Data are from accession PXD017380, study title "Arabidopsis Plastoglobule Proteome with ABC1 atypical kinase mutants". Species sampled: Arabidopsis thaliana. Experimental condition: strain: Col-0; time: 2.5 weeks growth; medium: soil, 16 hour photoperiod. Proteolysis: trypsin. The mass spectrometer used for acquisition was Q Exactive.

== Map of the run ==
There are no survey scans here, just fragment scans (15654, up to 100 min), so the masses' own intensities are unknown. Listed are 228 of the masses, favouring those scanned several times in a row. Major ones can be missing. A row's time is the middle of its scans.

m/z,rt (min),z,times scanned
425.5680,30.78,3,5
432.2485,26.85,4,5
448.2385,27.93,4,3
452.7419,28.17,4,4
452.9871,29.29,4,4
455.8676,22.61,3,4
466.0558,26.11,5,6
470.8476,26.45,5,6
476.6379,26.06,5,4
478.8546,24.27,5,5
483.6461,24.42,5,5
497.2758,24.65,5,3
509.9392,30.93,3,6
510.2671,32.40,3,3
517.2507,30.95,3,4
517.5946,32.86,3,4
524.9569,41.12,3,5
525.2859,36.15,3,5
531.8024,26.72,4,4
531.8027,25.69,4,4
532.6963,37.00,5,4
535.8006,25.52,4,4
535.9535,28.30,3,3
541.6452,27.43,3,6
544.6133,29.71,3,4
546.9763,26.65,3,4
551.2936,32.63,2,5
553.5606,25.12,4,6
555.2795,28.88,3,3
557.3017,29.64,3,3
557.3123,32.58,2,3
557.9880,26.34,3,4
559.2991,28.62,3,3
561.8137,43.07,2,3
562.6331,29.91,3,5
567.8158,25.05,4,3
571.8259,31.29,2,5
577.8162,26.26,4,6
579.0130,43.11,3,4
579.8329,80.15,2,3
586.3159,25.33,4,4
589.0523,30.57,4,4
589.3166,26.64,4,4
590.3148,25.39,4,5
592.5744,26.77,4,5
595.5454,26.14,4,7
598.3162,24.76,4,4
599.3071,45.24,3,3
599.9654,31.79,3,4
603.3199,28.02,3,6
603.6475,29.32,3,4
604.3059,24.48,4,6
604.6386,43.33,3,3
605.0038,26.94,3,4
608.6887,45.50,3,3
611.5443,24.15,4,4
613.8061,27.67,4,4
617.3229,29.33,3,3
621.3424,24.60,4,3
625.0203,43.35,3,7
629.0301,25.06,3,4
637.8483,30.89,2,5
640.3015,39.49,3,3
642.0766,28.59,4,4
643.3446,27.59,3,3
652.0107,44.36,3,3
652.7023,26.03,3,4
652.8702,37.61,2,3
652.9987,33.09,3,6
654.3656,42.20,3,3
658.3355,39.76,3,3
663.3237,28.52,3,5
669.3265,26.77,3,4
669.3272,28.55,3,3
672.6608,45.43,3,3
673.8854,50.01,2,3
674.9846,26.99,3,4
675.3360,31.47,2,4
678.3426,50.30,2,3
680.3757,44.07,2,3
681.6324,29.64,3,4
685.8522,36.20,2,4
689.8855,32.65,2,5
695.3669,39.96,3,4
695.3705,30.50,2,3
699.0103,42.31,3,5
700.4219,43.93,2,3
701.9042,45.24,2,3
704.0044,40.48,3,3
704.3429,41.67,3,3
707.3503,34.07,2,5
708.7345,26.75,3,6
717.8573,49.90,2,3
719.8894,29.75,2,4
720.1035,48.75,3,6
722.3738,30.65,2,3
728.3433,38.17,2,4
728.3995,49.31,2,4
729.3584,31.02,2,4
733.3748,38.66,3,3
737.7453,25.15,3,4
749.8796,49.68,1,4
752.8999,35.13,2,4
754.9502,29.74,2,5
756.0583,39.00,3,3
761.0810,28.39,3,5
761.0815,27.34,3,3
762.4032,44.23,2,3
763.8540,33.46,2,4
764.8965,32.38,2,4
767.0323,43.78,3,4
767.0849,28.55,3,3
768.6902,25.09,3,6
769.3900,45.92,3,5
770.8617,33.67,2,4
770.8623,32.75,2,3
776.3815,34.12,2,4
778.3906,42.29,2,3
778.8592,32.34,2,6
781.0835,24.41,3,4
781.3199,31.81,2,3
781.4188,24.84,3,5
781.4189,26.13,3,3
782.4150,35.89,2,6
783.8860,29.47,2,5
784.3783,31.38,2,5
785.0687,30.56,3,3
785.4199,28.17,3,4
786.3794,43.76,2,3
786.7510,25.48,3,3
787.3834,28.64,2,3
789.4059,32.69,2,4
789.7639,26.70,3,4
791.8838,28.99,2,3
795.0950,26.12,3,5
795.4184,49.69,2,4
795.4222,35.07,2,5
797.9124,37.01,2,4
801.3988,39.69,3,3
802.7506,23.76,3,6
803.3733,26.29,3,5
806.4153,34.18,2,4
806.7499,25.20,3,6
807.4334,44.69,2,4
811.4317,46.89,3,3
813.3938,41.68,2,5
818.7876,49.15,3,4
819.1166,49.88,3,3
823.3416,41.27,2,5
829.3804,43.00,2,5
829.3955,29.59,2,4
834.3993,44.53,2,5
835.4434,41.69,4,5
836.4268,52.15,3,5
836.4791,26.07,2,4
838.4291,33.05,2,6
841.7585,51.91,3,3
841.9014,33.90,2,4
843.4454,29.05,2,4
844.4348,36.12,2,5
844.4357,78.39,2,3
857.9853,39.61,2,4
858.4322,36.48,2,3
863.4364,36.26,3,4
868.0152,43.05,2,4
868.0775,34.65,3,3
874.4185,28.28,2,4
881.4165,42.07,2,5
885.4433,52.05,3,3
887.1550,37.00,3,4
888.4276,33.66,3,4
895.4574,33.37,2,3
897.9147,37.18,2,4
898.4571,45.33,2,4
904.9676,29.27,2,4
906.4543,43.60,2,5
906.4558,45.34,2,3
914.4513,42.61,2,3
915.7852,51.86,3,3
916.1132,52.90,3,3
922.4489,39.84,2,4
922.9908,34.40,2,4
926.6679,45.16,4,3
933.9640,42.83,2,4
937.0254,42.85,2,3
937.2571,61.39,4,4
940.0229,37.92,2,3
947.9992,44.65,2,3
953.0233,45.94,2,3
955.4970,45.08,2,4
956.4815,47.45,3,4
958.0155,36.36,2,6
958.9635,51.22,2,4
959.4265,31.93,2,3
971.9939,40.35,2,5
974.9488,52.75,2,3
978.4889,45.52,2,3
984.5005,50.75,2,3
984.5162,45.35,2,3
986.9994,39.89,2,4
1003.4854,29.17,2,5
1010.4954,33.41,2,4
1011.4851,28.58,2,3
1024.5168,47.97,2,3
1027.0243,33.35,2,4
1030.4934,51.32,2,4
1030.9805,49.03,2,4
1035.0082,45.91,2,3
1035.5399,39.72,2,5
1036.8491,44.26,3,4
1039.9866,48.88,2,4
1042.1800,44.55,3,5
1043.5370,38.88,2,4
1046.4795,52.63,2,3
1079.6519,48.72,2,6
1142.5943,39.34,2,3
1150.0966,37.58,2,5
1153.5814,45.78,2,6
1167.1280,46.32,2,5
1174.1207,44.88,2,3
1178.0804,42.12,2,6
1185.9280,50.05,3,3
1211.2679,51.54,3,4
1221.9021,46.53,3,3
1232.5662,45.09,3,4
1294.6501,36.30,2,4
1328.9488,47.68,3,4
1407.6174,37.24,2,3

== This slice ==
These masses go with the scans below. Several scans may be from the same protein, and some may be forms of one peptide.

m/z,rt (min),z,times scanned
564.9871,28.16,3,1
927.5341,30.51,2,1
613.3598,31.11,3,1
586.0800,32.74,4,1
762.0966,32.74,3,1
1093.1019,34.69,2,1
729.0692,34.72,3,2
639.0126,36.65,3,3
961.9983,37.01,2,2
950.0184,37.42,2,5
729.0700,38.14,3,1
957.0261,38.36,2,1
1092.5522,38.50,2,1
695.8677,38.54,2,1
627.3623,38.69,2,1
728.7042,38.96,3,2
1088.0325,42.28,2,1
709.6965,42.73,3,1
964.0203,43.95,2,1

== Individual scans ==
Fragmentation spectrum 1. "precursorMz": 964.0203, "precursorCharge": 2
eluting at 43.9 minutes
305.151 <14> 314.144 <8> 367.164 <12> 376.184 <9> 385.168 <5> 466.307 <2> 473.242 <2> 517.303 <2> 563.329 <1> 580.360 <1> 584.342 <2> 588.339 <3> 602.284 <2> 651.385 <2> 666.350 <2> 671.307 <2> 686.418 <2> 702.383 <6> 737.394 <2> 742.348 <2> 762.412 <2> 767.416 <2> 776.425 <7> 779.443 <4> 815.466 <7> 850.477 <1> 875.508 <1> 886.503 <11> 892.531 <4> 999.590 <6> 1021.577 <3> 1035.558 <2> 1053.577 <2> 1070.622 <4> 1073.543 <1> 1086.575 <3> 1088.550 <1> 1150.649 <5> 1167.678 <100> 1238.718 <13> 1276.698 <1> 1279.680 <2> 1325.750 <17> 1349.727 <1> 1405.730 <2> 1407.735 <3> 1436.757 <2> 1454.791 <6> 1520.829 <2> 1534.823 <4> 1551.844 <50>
Peptide: (+27.99)-LYAPESAPALALNAQIEK
Confidence: fairly high, 85%
Not ruled out: none close
Protein: Photosystem I reaction center subunit III, chloroplastic (PSAF, Q9SHE8)
Explained peaks: 305.151 (b2); 376.184 (b3); 466.307 (internal-PALAL); 473.242 (b4); 517.303 (y4); 584.342 (y11²⁺); 588.339 (y5); 602.284 (b5); 671.307 (b6-H2O); 702.383 (y6); 742.348 (b7-H2O); 767.416 (y15-H2O²⁺); 776.425 (y15²⁺); 815.466 (y7); 886.503 (y8); 999.590 (y9); 1070.622 (y10); 1150.649 (y11-NH3); 1167.678 (y11); 1238.718 (y12); 1325.750 (y13); 1454.791 (y14); 1534.823 (y15-NH3); 1551.844 (y15)

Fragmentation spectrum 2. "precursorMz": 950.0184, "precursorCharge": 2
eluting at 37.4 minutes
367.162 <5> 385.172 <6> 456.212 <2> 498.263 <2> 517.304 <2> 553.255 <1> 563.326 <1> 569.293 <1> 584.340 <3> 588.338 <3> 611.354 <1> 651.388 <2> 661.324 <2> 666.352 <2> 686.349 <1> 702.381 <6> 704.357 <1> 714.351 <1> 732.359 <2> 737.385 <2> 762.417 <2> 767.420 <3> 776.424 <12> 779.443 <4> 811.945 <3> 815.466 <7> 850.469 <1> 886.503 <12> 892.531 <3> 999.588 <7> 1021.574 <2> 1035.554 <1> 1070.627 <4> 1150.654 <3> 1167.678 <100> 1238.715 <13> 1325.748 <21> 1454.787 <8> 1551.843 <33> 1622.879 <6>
Compared with scan 1, this peptide measures about 28.00 Da lighter. Shared peaks include scan 1's y10, y11, y11²⁺, y12, y13, y14, y15 and y15²⁺.
Peptide: LYAPESAPALALNAQIEK
Confidence: high, 99%
Not ruled out: none close
Protein: Photosystem I reaction center subunit III, chloroplastic (PSAF, Q9SHE8)
Explained peaks: 385.172 (internal-APES); 517.304 (y4); 584.340 (y11²⁺); 588.338 (y5); 611.354 (y12-NH3²⁺); 661.324 (b6); 702.381 (y6); 714.351 (b7-H2O); 732.359 (b7); 767.420 (y15-H2O²⁺); 776.424 (y15²⁺); 811.945 (y16²⁺); 815.466 (y7); 886.503 (y8); 999.588 (y9); 1070.627 (y10); 1150.654 (y11-NH3); 1167.678 (y11); 1238.715 (y12); 1325.748 (y13); 1454.787 (y14); 1551.843 (y15); 1622.879 (y16)

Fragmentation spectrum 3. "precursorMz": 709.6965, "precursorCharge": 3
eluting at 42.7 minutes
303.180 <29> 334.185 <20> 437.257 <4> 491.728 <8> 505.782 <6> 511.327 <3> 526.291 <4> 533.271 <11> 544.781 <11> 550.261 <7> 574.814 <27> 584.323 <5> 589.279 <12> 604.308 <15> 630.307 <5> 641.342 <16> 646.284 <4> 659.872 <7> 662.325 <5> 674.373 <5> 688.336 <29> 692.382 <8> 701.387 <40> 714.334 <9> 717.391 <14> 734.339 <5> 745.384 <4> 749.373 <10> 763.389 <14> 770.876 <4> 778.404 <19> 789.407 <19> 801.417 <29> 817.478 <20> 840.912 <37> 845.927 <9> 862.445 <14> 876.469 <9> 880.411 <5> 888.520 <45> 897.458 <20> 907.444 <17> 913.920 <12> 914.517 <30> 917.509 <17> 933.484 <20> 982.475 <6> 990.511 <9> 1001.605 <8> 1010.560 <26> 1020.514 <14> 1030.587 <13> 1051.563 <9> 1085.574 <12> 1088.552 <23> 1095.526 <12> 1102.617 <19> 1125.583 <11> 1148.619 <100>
Peptide: YGLLCGSDGLPHLIVNGDQR
Confidence: high, 99%
Not ruled out: none close
Protein: Photosystem I reaction center subunit III, chloroplastic (PSAF, Q9SHE8)
Explained peaks: 303.180 (y2); 526.291 (y9²⁺); 550.261 (b5); 574.814 (y10²⁺); 589.279 (y5); 659.872 (y12²⁺); 688.336 (y6); 717.391 (y13²⁺); 789.407 (y15²⁺); 801.417 (y7); 840.912 (y16²⁺); 897.458 (y17²⁺); 914.517 (y8); 1051.563 (y9); 1148.619 (y10)

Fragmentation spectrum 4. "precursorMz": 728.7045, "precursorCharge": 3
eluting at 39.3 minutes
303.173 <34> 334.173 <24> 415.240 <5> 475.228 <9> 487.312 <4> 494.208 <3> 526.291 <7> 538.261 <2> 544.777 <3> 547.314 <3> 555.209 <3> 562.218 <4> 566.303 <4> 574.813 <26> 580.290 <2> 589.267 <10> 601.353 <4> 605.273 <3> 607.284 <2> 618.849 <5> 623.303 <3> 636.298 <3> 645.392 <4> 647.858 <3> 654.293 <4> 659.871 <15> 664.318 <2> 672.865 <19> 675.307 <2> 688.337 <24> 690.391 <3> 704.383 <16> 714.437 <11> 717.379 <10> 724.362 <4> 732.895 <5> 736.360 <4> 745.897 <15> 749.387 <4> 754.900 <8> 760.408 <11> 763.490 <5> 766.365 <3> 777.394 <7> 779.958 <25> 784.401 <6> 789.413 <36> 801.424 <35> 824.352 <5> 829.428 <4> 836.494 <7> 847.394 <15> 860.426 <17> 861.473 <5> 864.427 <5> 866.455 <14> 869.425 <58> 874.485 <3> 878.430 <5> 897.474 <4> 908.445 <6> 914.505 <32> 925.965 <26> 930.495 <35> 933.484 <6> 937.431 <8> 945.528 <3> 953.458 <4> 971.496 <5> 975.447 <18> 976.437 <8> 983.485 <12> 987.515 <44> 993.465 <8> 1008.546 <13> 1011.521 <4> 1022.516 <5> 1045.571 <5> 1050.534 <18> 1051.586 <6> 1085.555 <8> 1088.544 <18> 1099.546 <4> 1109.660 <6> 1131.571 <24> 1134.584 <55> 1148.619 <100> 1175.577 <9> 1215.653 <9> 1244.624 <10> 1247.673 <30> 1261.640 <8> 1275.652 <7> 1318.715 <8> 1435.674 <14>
Relative to scan 3, the neutral mass is about 57.02 Da heavier. The peaks in common include scan 3's y7, y8, y9²⁺, y10, y10²⁺, y12²⁺, y13²⁺ and y15²⁺. Shifted by that mass, divided by the ion's charge: scan 3's b5 to 607.284, y16²⁺ to 869.425, y17²⁺ to 925.965.
Peptide: YGLLC(+57.02)GSDGLPHLIVNGDQR
Confidence: high, 99%
Not ruled out: none close
Protein: Photosystem I reaction center subunit III, chloroplastic (PSAF, Q9SHE8)
Explained peaks: 303.173 (y2); 334.173 (b3); 475.228 (y4); 526.291 (y9²⁺); 566.303 (y10-NH3²⁺); 574.813 (y10²⁺); 589.267 (y5); 607.284 (b5); 659.871 (y12²⁺); 664.318 (b6); 688.337 (y6); 717.379 (y13²⁺); 784.401 (y7-NH3); 789.413 (y15²⁺); 801.424 (y7); 860.426 (y16-H2O²⁺); 869.425 (y16²⁺); 897.474 (y8-NH3); 914.505 (y8); 925.965 (y17²⁺); 1131.571 (y10-NH3); 1148.619 (y10); 1318.715 (y12)

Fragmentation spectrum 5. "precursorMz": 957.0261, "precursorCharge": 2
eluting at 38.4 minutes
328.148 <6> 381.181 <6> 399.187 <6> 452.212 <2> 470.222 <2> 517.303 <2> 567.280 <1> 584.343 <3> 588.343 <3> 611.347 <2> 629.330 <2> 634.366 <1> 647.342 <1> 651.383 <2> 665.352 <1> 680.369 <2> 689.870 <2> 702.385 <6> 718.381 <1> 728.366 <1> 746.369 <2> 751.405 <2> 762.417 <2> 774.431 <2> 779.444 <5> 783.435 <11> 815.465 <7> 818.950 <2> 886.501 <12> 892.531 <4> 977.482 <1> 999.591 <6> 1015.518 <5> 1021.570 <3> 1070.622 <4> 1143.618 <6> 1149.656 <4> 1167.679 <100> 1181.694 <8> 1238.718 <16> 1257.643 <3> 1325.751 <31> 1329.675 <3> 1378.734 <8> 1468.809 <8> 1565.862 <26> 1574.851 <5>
Compared with scan 2, the neutral mass is about 14.02 Da heavier. Shared peaks include scan 2's y7, y8, y9, y10, y11, y11²⁺, y12 and y13. Moved by the same mass, divided by the ion's charge: scan 2's b7 to 746.369, y14 to 1468.809, y15 to 1565.862, y15²⁺ to 783.435, y16²⁺ to 818.950.
Peptide: LYAPE(+14.02)SAPALALNAQIEK
Confidence: fairly high, 90%
Not ruled out: none close
Protein: Photosystem I reaction center subunit III, chloroplastic (PSAF, Q9SHE8)
Explained peaks: 399.187 (internal-APE(+14.02)S); 517.303 (y4); 567.280 (internal-PE(+14.02)SAPA); 584.343 (y11²⁺); 588.343 (y5); 611.347 (y12-NH3²⁺); 702.385 (y6); 718.381 (a7); 728.366 (b7-H2O); 746.369 (b7); 774.431 (y15-H2O²⁺); 783.435 (y15²⁺); 815.465 (y7); 818.950 (y16²⁺); 886.501 (y8); 999.591 (y9); 1070.622 (y10); 1149.656 (y11-H2O); 1167.679 (y11); 1238.718 (y12); 1325.751 (y13); 1378.734 (b14-H2O); 1468.809 (y14); 1565.862 (y15)

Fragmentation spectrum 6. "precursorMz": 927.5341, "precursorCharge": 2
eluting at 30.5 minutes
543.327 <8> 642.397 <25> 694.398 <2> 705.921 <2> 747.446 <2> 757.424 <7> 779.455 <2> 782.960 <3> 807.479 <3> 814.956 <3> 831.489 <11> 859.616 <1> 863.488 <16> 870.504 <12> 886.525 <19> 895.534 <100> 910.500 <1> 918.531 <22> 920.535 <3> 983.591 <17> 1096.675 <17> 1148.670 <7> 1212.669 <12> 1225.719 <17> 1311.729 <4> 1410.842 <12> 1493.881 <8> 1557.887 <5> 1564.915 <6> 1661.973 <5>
Peptide: KPAM(+15.99)K(+57.02)EIIIDVPLASR
Confidence: medium, 75%
Not ruled out: none close
Protein: Photosystem I reaction center subunit III, chloroplastic (PSAF, Q9SHE8), if the peptide is right
Explained peaks: 543.327 (y5); 642.397 (y6); 705.921 (y12²⁺); 757.424 (y7); 782.960 (y14-CH4SO²⁺); 807.479 (b7-CH4SO); 814.956 (y14²⁺); 831.489 (y15-CH4SO²⁺); 863.488 (y15²⁺); 870.504 (y8); 895.534 (precursor-CH4SO²⁺); 918.531 (precursor-H2O²⁺); 983.591 (y9); 1096.675 (y10); 1148.670 (b10-CH4SO); 1212.669 (b10); 1225.719 (y11); 1311.729 (b11); 1410.842 (y12); 1493.881 (y13-CH4SO); 1557.887 (y13); 1564.915 (y14-CH4SO); 1661.973 (y15-CH4SO)

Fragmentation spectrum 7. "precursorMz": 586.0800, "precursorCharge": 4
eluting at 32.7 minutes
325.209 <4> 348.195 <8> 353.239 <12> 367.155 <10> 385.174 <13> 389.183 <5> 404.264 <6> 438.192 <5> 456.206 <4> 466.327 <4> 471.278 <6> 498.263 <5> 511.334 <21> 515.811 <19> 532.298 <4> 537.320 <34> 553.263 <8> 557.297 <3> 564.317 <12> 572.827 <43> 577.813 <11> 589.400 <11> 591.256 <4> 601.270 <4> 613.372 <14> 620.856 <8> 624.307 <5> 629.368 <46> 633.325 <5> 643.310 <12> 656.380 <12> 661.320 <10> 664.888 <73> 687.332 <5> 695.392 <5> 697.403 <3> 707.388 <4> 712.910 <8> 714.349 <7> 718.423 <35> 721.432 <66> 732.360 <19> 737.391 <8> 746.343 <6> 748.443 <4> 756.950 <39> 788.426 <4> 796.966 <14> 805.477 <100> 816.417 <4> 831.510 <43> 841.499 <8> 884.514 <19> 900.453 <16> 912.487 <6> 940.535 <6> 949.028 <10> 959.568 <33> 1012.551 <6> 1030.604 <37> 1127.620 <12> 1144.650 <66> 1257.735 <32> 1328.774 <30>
Relative to scan 2, this peptide measures about 442.27 Da heavier. The peaks in common include that scan's b6 and b7. Moved by the same mass: that scan's y4 to 959.568 (y7 here), y5 to 1030.604 (y8 here), y6 to 1144.650 (y9 here), y7 to 1257.735 (y10 here), y8 to 1328.774 (y11 here).
Peptide: LYAPESAPALALNAQIEK(+57.02)TKR
Confidence: medium, 65%
Not ruled out: LYAPESAPALALNAQIE(+57.02)KTKR (very low, 10%)
Localization is not certain.
Protein: Photosystem I reaction center subunit III, chloroplastic (PSAF, Q9SHE8), if the peptide is right
Explained peaks (top candidate): 348.195 (b3); 385.174 (internal-APES); 404.264 (y3); 471.278 (y7-H2O²⁺); 515.811 (y8²⁺); 537.320 (y14³⁺); 553.263 (internal-PESAPA); 564.317 (y9-NH3²⁺); 572.827 (y9²⁺); 620.856 (y10-NH3²⁺); 629.368 (y10²⁺); 633.325 (a6); 643.310 (b6-H2O); 656.380 (y11-NH3²⁺); 661.320 (b6); 664.888 (y11²⁺); 714.349 (b7-H2O); 718.423 (y5); 721.432 (y12²⁺); 732.360 (b7); 748.443 (y13-NH3²⁺); 756.950 (y13²⁺); 796.966 (y14-NH3²⁺); 805.477 (y14²⁺); 831.510 (y6); 884.514 (y16²⁺); 900.453 (b9); 949.028 (y17²⁺); 959.568 (y7); 1030.604 (y8); 1127.620 (y9-NH3); 1144.650 (y9); 1257.735 (y10); 1328.774 (y11)

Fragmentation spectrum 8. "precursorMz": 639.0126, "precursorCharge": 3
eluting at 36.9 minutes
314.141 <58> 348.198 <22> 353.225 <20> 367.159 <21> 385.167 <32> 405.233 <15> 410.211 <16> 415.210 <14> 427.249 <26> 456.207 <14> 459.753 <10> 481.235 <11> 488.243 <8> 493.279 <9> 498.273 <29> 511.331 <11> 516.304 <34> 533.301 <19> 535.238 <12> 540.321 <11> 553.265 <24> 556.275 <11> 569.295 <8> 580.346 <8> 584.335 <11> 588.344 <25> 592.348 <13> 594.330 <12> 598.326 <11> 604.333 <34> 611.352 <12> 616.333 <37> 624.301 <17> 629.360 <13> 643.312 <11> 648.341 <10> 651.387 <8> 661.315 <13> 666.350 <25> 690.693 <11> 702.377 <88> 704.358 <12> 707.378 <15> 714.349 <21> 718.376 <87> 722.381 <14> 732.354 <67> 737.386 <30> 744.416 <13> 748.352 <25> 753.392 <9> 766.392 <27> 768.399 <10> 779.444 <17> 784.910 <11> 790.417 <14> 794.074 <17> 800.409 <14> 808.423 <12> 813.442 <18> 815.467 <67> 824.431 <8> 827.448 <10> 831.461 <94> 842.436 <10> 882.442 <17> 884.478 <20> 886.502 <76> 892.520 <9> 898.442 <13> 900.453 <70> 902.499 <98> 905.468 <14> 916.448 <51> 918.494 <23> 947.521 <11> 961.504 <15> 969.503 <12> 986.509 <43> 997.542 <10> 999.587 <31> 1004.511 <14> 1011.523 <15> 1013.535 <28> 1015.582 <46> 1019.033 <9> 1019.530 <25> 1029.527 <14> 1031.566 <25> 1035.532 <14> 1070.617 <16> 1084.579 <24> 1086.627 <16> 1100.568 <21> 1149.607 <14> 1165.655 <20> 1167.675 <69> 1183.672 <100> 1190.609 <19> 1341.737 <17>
Peptide: unassigned

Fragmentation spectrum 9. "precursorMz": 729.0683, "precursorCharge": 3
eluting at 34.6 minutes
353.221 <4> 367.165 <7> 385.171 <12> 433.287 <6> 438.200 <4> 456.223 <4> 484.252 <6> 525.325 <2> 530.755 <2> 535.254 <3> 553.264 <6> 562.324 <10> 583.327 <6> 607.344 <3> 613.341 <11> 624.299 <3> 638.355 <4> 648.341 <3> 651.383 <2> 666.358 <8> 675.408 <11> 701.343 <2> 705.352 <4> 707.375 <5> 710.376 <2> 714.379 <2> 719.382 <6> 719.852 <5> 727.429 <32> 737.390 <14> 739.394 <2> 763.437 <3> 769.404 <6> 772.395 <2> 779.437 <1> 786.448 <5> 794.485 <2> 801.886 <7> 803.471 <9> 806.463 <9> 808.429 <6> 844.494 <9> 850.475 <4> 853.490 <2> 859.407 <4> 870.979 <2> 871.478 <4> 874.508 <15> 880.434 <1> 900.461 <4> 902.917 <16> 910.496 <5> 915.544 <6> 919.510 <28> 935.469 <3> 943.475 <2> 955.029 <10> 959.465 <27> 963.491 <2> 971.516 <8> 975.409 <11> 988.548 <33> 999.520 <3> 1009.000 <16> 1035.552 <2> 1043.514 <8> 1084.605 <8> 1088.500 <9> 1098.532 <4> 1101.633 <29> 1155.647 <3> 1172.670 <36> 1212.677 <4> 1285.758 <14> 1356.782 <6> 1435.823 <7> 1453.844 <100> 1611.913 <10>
Against scan 2, this peptide measures about 286.16 Da heavier. Shifted by that mass: scan 2's y4 to 803.471 (y6 here), y5 to 874.508 (y7 here), y6 to 988.548 (y8 here), y7 to 1101.633 (y9 here), y8 to 1172.670 (y10 here).
Peptide: LYAPESAPALALNAQIEK(+57.02)TK
Confidence: medium, 65%
Not ruled out: LYAPESAPALALNAQIEKTK(+57.02) (very low, 5%)
Localization is not certain.
Protein: Photosystem I reaction center subunit III, chloroplastic (PSAF, Q9SHE8), if the peptide is right
Explained peaks (top candidate): 353.221 (internal-APAL); 553.264 (internal-PESAPA); 562.324 (y4); 613.341 (y17³⁺); 675.408 (y5); 727.429 (y13²⁺); 786.448 (y6-NH3); 803.471 (y6); 806.463 (y15²⁺); 870.979 (y16²⁺); 874.508 (y7); 900.461 (b9); 910.496 (y17-H2O²⁺); 919.510 (y17²⁺); 955.029 (y18²⁺); 971.516 (y8-NH3); 988.548 (y8); 1084.605 (y9-NH3); 1101.633 (y9); 1155.647 (y10-NH3); 1172.670 (y10); 1285.758 (y11); 1356.782 (y12); 1435.823 (y13-H2O); 1453.844 (y13); 1611.913 (y15)

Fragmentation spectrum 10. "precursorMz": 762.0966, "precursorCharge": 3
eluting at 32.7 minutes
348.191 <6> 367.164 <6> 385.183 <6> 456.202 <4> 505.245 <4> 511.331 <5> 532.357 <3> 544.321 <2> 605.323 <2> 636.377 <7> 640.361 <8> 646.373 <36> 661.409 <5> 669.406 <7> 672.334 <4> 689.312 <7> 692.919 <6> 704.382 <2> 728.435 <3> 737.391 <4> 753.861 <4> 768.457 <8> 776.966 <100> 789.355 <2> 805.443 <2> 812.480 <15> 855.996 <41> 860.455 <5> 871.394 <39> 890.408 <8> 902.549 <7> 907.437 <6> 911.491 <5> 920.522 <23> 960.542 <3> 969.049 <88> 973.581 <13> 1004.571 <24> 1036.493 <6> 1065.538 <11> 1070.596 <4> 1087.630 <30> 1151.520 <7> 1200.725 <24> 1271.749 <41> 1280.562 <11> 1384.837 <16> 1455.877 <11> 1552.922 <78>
Against scan 2, this peptide measures about 385.25 Da heavier. Moved by the same mass: scan 2's y4 to 902.549 (y7 here), y5 to 973.581 (y8 here), y6 to 1087.630 (y9 here), y7 to 1200.725 (y10 here), y8 to 1271.749 (y11 here).
Peptide: LYAPESAPALALNAQIEKTKR
Confidence: high, 99%
Not ruled out: none close
Protein: Photosystem I reaction center subunit III, chloroplastic (PSAF, Q9SHE8)
Explained peaks: 348.191 (b3); 532.357 (y4); 544.321 (y9²⁺); 636.377 (y11²⁺); 646.373 (y18³⁺); 661.409 (y5); 692.919 (y12²⁺); 728.435 (y13²⁺); 768.457 (y14-NH3²⁺); 776.966 (y14²⁺); 812.480 (y15²⁺); 855.996 (y16²⁺); 902.549 (y7); 920.522 (y17²⁺); 960.542 (y18-NH3²⁺); 969.049 (y18²⁺); 973.581 (y8); 1004.571 (y19²⁺); 1070.596 (y9-NH3); 1087.630 (y9); 1200.725 (y10); 1271.749 (y11); 1384.837 (y12); 1455.877 (y13); 1552.922 (y14)

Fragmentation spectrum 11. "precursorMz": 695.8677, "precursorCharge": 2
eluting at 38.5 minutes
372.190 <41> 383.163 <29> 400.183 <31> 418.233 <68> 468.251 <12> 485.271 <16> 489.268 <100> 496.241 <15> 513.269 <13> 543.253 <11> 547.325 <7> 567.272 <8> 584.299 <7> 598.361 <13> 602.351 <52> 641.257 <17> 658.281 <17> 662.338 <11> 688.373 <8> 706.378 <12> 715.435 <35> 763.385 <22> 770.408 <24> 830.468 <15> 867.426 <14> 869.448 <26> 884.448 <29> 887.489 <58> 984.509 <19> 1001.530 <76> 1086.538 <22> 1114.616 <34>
Peptide: EFLNGDLIAK(+57.02)DV
Confidence: medium, 65%
Not ruled out: EFLNGDLIAKD(+57.02)V (very low, 5%)
Localization is not certain.
Protein: Photosystem I reaction center subunit III, chloroplastic (PSAF, Q9SHE8), if the peptide is right
Explained peaks (top candidate): 372.190 (b3-H2O); 400.183 (internal-LNGD); 418.233 (y3); 485.271 (internal-IAK(+57.02)D); 489.268 (y4); 543.253 (b5-H2O); 602.351 (y5); 658.281 (b6-H2O); 715.435 (y6); 830.468 (y7); 884.448 (b8-H2O); 887.489 (y8); 984.509 (y9-NH3); 1001.530 (y9); 1114.616 (y10)

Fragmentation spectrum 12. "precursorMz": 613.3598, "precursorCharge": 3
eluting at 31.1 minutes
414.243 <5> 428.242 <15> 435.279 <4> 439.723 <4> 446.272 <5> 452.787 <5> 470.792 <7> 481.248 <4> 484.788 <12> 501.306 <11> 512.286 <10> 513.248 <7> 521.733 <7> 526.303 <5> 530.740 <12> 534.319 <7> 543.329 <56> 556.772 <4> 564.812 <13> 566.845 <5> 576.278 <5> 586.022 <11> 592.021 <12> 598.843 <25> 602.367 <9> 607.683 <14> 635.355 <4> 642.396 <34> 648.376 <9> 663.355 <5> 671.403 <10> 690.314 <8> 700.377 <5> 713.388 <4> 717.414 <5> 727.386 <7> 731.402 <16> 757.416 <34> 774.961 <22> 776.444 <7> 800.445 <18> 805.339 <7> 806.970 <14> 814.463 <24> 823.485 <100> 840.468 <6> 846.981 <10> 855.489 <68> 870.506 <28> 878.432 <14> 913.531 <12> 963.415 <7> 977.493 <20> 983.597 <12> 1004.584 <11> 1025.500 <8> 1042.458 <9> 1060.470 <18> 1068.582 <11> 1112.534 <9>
Peptide: KPAMK(+57.02)EIIIDVPLASR
Confidence: very low, 15%
Not ruled out: K(+57.02)PAMKEIIIDVPLASR (very low, 15%); KPAM(+57.02)KEIIIDVPLASR (very low, 5%)
Localization is not certain.
Protein: Photosystem I reaction center subunit III, chloroplastic (PSAF, Q9SHE8), if the peptide is right
Explained peaks (top candidate): 428.242 (b7²⁺); 446.272 (y4); 484.788 (b8²⁺); 526.303 (y5-NH3); 543.329 (y5); 598.843 (b10²⁺); 607.683 (precursor-NH3³⁺); 642.396 (y6); 648.376 (b11²⁺); 727.386 (internal-PAMK(+57.02)EI); 757.416 (y7); 806.970 (y14²⁺); 823.485 (b15-H2O²⁺); 846.981 (y15-NH3²⁺); 855.489 (b7); 870.506 (y8); 983.597 (y9)

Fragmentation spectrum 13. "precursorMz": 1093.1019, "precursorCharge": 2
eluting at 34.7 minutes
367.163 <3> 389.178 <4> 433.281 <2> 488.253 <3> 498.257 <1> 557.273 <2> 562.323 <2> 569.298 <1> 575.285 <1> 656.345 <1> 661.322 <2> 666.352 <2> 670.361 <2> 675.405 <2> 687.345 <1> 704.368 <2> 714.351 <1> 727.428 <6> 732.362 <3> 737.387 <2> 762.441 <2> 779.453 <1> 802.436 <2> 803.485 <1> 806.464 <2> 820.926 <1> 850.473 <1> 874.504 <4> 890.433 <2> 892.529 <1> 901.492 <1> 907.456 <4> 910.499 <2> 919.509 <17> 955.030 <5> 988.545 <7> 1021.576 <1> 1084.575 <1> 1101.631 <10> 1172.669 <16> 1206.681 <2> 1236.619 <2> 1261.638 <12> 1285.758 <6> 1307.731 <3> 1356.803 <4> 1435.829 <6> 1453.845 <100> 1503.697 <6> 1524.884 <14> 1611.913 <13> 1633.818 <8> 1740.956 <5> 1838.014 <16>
Against scan 10, the neutral mass is about 99.08 Da lighter. Moved by the same mass: that scan's y4 to 433.281 (y3 here), y5 to 562.323 (y4 here), y8 to 874.504 (y7 here), y9 to 988.545 (y8 here), y10 to 1101.631 (y9 here).
Peptide: LYAPESAPALALNAQIEK(+57.02)TK
Confidence: medium, 65%
Not ruled out: LYAPESAPALALNAQIEKTK(+57.02) (very low, 5%)
Localization is not certain.
Protein: Photosystem I reaction center subunit III, chloroplastic (PSAF, Q9SHE8), if the peptide is right
Explained peaks (top candidate): 433.281 (y3); 562.323 (y4); 661.322 (b6); 675.405 (y5); 704.368 (a7); 714.351 (b7-H2O); 727.428 (y13²⁺); 732.362 (b7); 806.464 (y15²⁺); 874.504 (y7); 910.499 (y17-H2O²⁺); 919.509 (y17²⁺); 955.030 (y18²⁺); 988.545 (y8); 1084.575 (b11); 1101.631 (y9); 1172.669 (y10); 1285.758 (y11); 1356.803 (y12); 1435.829 (y13-H2O); 1453.845 (y13); 1524.884 (y14); 1611.913 (y15); 1740.956 (y16); 1838.014 (y17)

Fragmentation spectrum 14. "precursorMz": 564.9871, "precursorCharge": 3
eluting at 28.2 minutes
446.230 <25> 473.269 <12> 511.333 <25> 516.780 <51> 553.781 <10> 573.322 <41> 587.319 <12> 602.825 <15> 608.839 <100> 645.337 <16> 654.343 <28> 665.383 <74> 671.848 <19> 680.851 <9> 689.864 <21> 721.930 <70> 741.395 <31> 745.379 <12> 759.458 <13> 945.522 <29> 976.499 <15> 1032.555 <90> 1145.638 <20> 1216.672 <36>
Peptide: SYLIAISGEKK(+57.02)PAMK
Confidence: very low, 35%
Not ruled out: SYLIAISGEK(+57.02)KPAMK (very low, 35%)
Localization is not certain.
Protein: Photosystem I reaction center subunit III, chloroplastic (PSAF, Q9SHE8), if the peptide is right
Explained peaks (top candidate): 473.269 (y8²⁺); 516.780 (y9²⁺); 573.322 (y10²⁺); 608.839 (y11²⁺); 665.383 (y12²⁺); 721.930 (y13²⁺); 759.458 (y6); 945.522 (y8); 1032.555 (y9); 1145.638 (y10); 1216.672 (y11)

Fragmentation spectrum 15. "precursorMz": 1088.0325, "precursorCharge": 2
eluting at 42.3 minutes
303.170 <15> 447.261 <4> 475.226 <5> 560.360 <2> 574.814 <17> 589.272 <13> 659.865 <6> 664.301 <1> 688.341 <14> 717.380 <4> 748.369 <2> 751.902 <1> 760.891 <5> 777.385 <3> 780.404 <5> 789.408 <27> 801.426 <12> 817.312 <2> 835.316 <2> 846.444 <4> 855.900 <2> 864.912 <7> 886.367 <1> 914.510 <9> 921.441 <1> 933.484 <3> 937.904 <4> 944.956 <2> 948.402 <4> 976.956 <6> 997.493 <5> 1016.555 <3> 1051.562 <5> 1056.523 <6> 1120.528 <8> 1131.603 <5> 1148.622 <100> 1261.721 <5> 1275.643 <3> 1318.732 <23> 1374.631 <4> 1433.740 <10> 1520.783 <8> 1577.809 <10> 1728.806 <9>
Compared with scan 4, the neutral mass is about 9.04 Da lighter. Shared peaks include scan 4's y7, y8, y10, y10²⁺, y12, y12²⁺, y13²⁺ and y15²⁺. Moved by the same mass, divided by the ion's charge: that scan's y16²⁺ to 864.912, y17²⁺ to 921.441.
Peptide: YGLLC(+47.98)GSDGLPHLIVNGDQR
Confidence: fairly high, 90%
Not ruled out: none close
Protein: Photosystem I reaction center subunit III, chloroplastic (PSAF, Q9SHE8)
Explained peaks: 447.261 (b4); 475.226 (y4); 560.360 (internal-PHLIV); 574.814 (y10²⁺); 589.272 (y5); 659.865 (y12²⁺); 688.341 (y6); 717.380 (y13²⁺); 751.902 (y14-H2O²⁺); 760.891 (y14²⁺); 780.404 (y15-H2O²⁺); 789.408 (y15²⁺); 801.426 (y7); 855.900 (y16-H2O²⁺); 864.912 (y16²⁺); 914.510 (y8); 921.441 (y17²⁺); 997.493 (y19-H2O²⁺); 1051.562 (y9); 1131.603 (y10-NH3); 1148.622 (y10); 1261.721 (y11); 1318.732 (y12); 1374.631 (b13); 1433.740 (y13); 1520.783 (y14); 1577.809 (y15); 1728.806 (y16)

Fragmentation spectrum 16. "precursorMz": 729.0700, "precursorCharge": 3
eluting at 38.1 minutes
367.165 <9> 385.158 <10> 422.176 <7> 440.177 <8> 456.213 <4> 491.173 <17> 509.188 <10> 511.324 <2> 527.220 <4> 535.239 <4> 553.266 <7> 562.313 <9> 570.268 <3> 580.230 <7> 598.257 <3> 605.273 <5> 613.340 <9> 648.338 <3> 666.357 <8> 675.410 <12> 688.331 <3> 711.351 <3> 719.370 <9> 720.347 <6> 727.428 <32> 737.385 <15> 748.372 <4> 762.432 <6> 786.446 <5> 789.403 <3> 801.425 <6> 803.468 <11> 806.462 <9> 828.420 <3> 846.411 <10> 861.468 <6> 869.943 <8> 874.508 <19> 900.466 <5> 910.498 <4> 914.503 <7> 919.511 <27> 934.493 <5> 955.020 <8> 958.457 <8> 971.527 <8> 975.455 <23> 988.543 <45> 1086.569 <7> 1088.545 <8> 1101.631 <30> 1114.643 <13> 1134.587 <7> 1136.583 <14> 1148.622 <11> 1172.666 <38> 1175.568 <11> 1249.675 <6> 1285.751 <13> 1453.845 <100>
Compared with scan 10, this peptide measures about 99.08 Da lighter. Moved by the same mass: that scan's y7 to 803.468 (y6 here), y8 to 874.508 (y7 here), y9 to 988.543 (y8 here), y10 to 1101.631 (y9 here), y11 to 1172.666 (y10 here).
Peptide: LYAPESAPALALNAQIEK(+57.02)TK
Confidence: low, 60%
Not ruled out: LYAPESAPALALNAQIE(+57.02)KTK (very low, 5%); LYAPESAPALALNAQIEKTK(+57.02) (very low, 5%)
Localization is not certain.
Protein: Photosystem I reaction center subunit III, chloroplastic (PSAF, Q9SHE8), if the peptide is right
Explained peaks (top candidate): 553.266 (internal-PESAPA); 562.313 (y4); 613.340 (y17³⁺); 675.410 (y5); 727.428 (y13²⁺); 786.446 (y6-NH3); 803.468 (y6); 806.462 (y15²⁺); 874.508 (y7); 900.466 (b9); 910.498 (y17-H2O²⁺); 919.511 (y17²⁺); 955.020 (y18²⁺); 971.527 (y8-NH3); 988.543 (y8); 1101.631 (y9); 1172.666 (y10); 1285.751 (y11); 1453.845 (y13)

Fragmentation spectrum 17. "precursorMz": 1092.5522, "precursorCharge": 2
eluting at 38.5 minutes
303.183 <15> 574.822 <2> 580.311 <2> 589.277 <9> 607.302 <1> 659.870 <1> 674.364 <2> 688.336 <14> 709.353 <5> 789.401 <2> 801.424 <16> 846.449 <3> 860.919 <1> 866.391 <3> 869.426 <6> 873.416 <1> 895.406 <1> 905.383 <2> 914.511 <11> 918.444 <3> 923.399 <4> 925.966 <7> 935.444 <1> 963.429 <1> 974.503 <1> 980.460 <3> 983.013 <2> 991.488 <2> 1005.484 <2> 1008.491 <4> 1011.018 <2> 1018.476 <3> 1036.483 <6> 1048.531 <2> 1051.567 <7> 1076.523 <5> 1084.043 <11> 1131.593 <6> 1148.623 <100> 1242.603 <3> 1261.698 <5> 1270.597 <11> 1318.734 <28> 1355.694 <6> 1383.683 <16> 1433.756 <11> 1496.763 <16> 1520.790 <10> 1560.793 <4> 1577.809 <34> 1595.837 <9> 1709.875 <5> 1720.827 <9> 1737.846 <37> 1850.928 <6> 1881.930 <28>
The same neutral mass as scan 4, at another charge. Shared peaks include scan 4's y8, y10, y10²⁺, y12, y12²⁺, y15²⁺, y16²⁺ and y17²⁺.
Peptide: YGLLC(+57.02)GSDGLPHLIVNGDQR
Confidence: high, 99%
Not ruled out: none close
Protein: Photosystem I reaction center subunit III, chloroplastic (PSAF, Q9SHE8)
Explained peaks: 303.183 (y2); 574.822 (y10²⁺); 589.277 (y5); 607.302 (b5); 659.870 (y12²⁺); 688.336 (y6); 789.401 (y15²⁺); 801.424 (y7); 860.919 (y16-NH3²⁺); 869.426 (y16²⁺); 895.406 (a9); 905.383 (b9-H2O); 914.511 (y8); 923.399 (b9); 925.966 (y17²⁺); 1008.491 (a10); 1011.018 (y19²⁺); 1018.476 (b10-H2O); 1036.483 (b10); 1051.567 (y9); 1084.043 (precursor-NH3²⁺); 1131.593 (y10-NH3); 1148.623 (y10); 1242.603 (a12); 1261.698 (y11); 1270.597 (b12); 1318.734 (y12); 1383.683 (b13); 1433.756 (y13); 1496.763 (b14); 1520.790 (y14); 1560.793 (y15-NH3); 1577.809 (y15); 1595.837 (b15); 1709.875 (b16); 1720.827 (y16-NH3); 1737.846 (y16); 1850.928 (y17); 1881.930 (b18)

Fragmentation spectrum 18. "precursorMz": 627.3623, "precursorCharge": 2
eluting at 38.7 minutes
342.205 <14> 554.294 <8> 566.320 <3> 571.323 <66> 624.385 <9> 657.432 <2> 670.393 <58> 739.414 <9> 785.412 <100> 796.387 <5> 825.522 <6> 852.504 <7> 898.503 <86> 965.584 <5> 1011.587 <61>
Peptide: EIIIDVPLAS(+27.99)R
Confidence: fairly high, 85%
Not ruled out: none close
Protein: Photosystem I reaction center subunit III, chloroplastic (PSAF, Q9SHE8)
Explained peaks: 342.205 (internal-IID); 554.294 (y5-NH3); 566.320 (b5-H2O); 571.323 (y5); 670.393 (y6); 785.412 (y7); 898.503 (y8); 1011.587 (y9)

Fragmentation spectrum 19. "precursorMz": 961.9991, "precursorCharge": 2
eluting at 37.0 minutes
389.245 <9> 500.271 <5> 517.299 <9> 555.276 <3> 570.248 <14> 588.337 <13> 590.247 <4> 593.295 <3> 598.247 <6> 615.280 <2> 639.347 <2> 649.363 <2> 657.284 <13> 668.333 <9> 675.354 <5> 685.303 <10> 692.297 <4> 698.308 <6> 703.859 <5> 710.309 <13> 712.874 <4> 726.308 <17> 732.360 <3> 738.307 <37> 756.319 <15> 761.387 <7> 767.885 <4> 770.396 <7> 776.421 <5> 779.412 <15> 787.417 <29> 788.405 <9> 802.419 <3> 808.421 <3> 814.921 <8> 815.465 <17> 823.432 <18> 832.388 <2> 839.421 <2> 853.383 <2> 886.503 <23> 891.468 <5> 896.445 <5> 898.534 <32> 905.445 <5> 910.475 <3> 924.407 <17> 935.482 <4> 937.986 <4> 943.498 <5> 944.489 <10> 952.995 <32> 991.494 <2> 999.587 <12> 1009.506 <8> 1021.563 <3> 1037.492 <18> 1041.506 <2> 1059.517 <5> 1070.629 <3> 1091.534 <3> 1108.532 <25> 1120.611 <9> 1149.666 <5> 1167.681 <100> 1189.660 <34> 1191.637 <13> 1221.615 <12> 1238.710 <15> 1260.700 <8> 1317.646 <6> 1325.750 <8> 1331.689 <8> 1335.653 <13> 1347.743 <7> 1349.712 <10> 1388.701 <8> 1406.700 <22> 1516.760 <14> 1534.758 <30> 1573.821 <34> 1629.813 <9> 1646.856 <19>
Compared with scan 2, this peptide measures about 23.96 Da heavier. The peaks in common include scan 2's y5, y7, y8, y9, y10, y11, y12 and y13. Moved by the same mass, divided by the ion's charge: that scan's b7 to 756.319, y15²⁺ to 788.405, y16 to 1646.856.
Peptide: LYAPESAPALALNAQIEK, carrying an aluminium ion in place of three protons (+23.958 Da) at an undetermined site
Confidence: fairly high, 90%
Not ruled out: none close
Protein: Photosystem I reaction center subunit III, chloroplastic (PSAF, Q9SHE8)
Explained peaks: 389.245 (y3); 500.271 (y4-NH3); 517.299 (y4); 588.337 (y5); 598.247 (b5); 738.307 (b7-H2O); 756.319 (b7); 788.405 (y15²⁺); 814.921 (y16-H2O²⁺); 815.465 (y7); 886.503 (y8); 896.445 (y17-H2O²⁺); 924.407 (b9); 952.995 (precursor-H2O²⁺); 999.587 (y9); 1037.492 (b10); 1070.629 (y10); 1108.532 (b11); 1149.666 (y11-H2O); 1167.681 (y11); 1221.615 (b12); 1238.710 (y12); 1317.646 (b13-H2O); 1325.750 (y13); 1335.653 (b13); 1406.700 (b14); 1516.760 (b15-H2O); 1534.758 (b15); 1629.813 (b16-H2O); 1646.856 (y16)

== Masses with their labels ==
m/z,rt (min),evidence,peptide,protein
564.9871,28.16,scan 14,SYLIAISGEKK(+57.02)PAMK (only a guess),"PSAF, if the peptide is right"
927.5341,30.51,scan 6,KPAM(+15.99)K(+57.02)EIIIDVPLASR (uncertain),"PSAF, if the peptide is right"
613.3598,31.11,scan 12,KPAMK(+57.02)EIIIDVPLASR (only a guess),"PSAF, if the peptide is right"
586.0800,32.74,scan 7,LYAPESAPALALNAQIEK(+57.02)TKR (uncertain),"PSAF, if the peptide is right"
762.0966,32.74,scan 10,LYAPESAPALALNAQIEKTKR,PSAF
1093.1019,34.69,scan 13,LYAPESAPALALNAQIEK(+57.02)TK (uncertain),"PSAF, if the peptide is right"
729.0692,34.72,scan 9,LYAPESAPALALNAQIEK(+57.02)TK (uncertain),"PSAF, if the peptide is right"
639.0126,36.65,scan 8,unassigned,-
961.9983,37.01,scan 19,LYAPESAPALALNAQIEK with an aluminium ion in place of three protons (+23.958 Da) (unlocalised),PSAF
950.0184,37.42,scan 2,LYAPESAPALALNAQIEK,PSAF
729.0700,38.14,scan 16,LYAPESAPALALNAQIEK(+57.02)TK (uncertain),"PSAF, if the peptide is right"
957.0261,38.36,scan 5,LYAPE(+14.02)SAPALALNAQIEK,PSAF
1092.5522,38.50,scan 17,YGLLC(+57.02)GSDGLPHLIVNGDQR,PSAF
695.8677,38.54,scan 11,EFLNGDLIAK(+57.02)DV (uncertain),"PSAF, if the peptide is right"
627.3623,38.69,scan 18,EIIIDVPLAS(+27.99)R,PSAF
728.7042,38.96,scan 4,YGLLC(+57.02)GSDGLPHLIVNGDQR,PSAF
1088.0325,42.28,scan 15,YGLLC(+47.98)GSDGLPHLIVNGDQR,PSAF
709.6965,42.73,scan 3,YGLLCGSDGLPHLIVNGDQR,PSAF
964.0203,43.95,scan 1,(+27.99)-LYAPESAPALALNAQIEK,PSAF

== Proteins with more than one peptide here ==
- Scans 1, 2, 3, 4, 5, 10, 15, 17, 18 and 19: 4 peptides of Photosystem I reaction center subunit III, chloroplastic (PSAF, Q9SHE8). These scans cover residues 98-118, 126-145 and 185-195 of its 221 residues. Scans 6, 7, 9, 11, 12, 13, 14 and 16 may belong here too.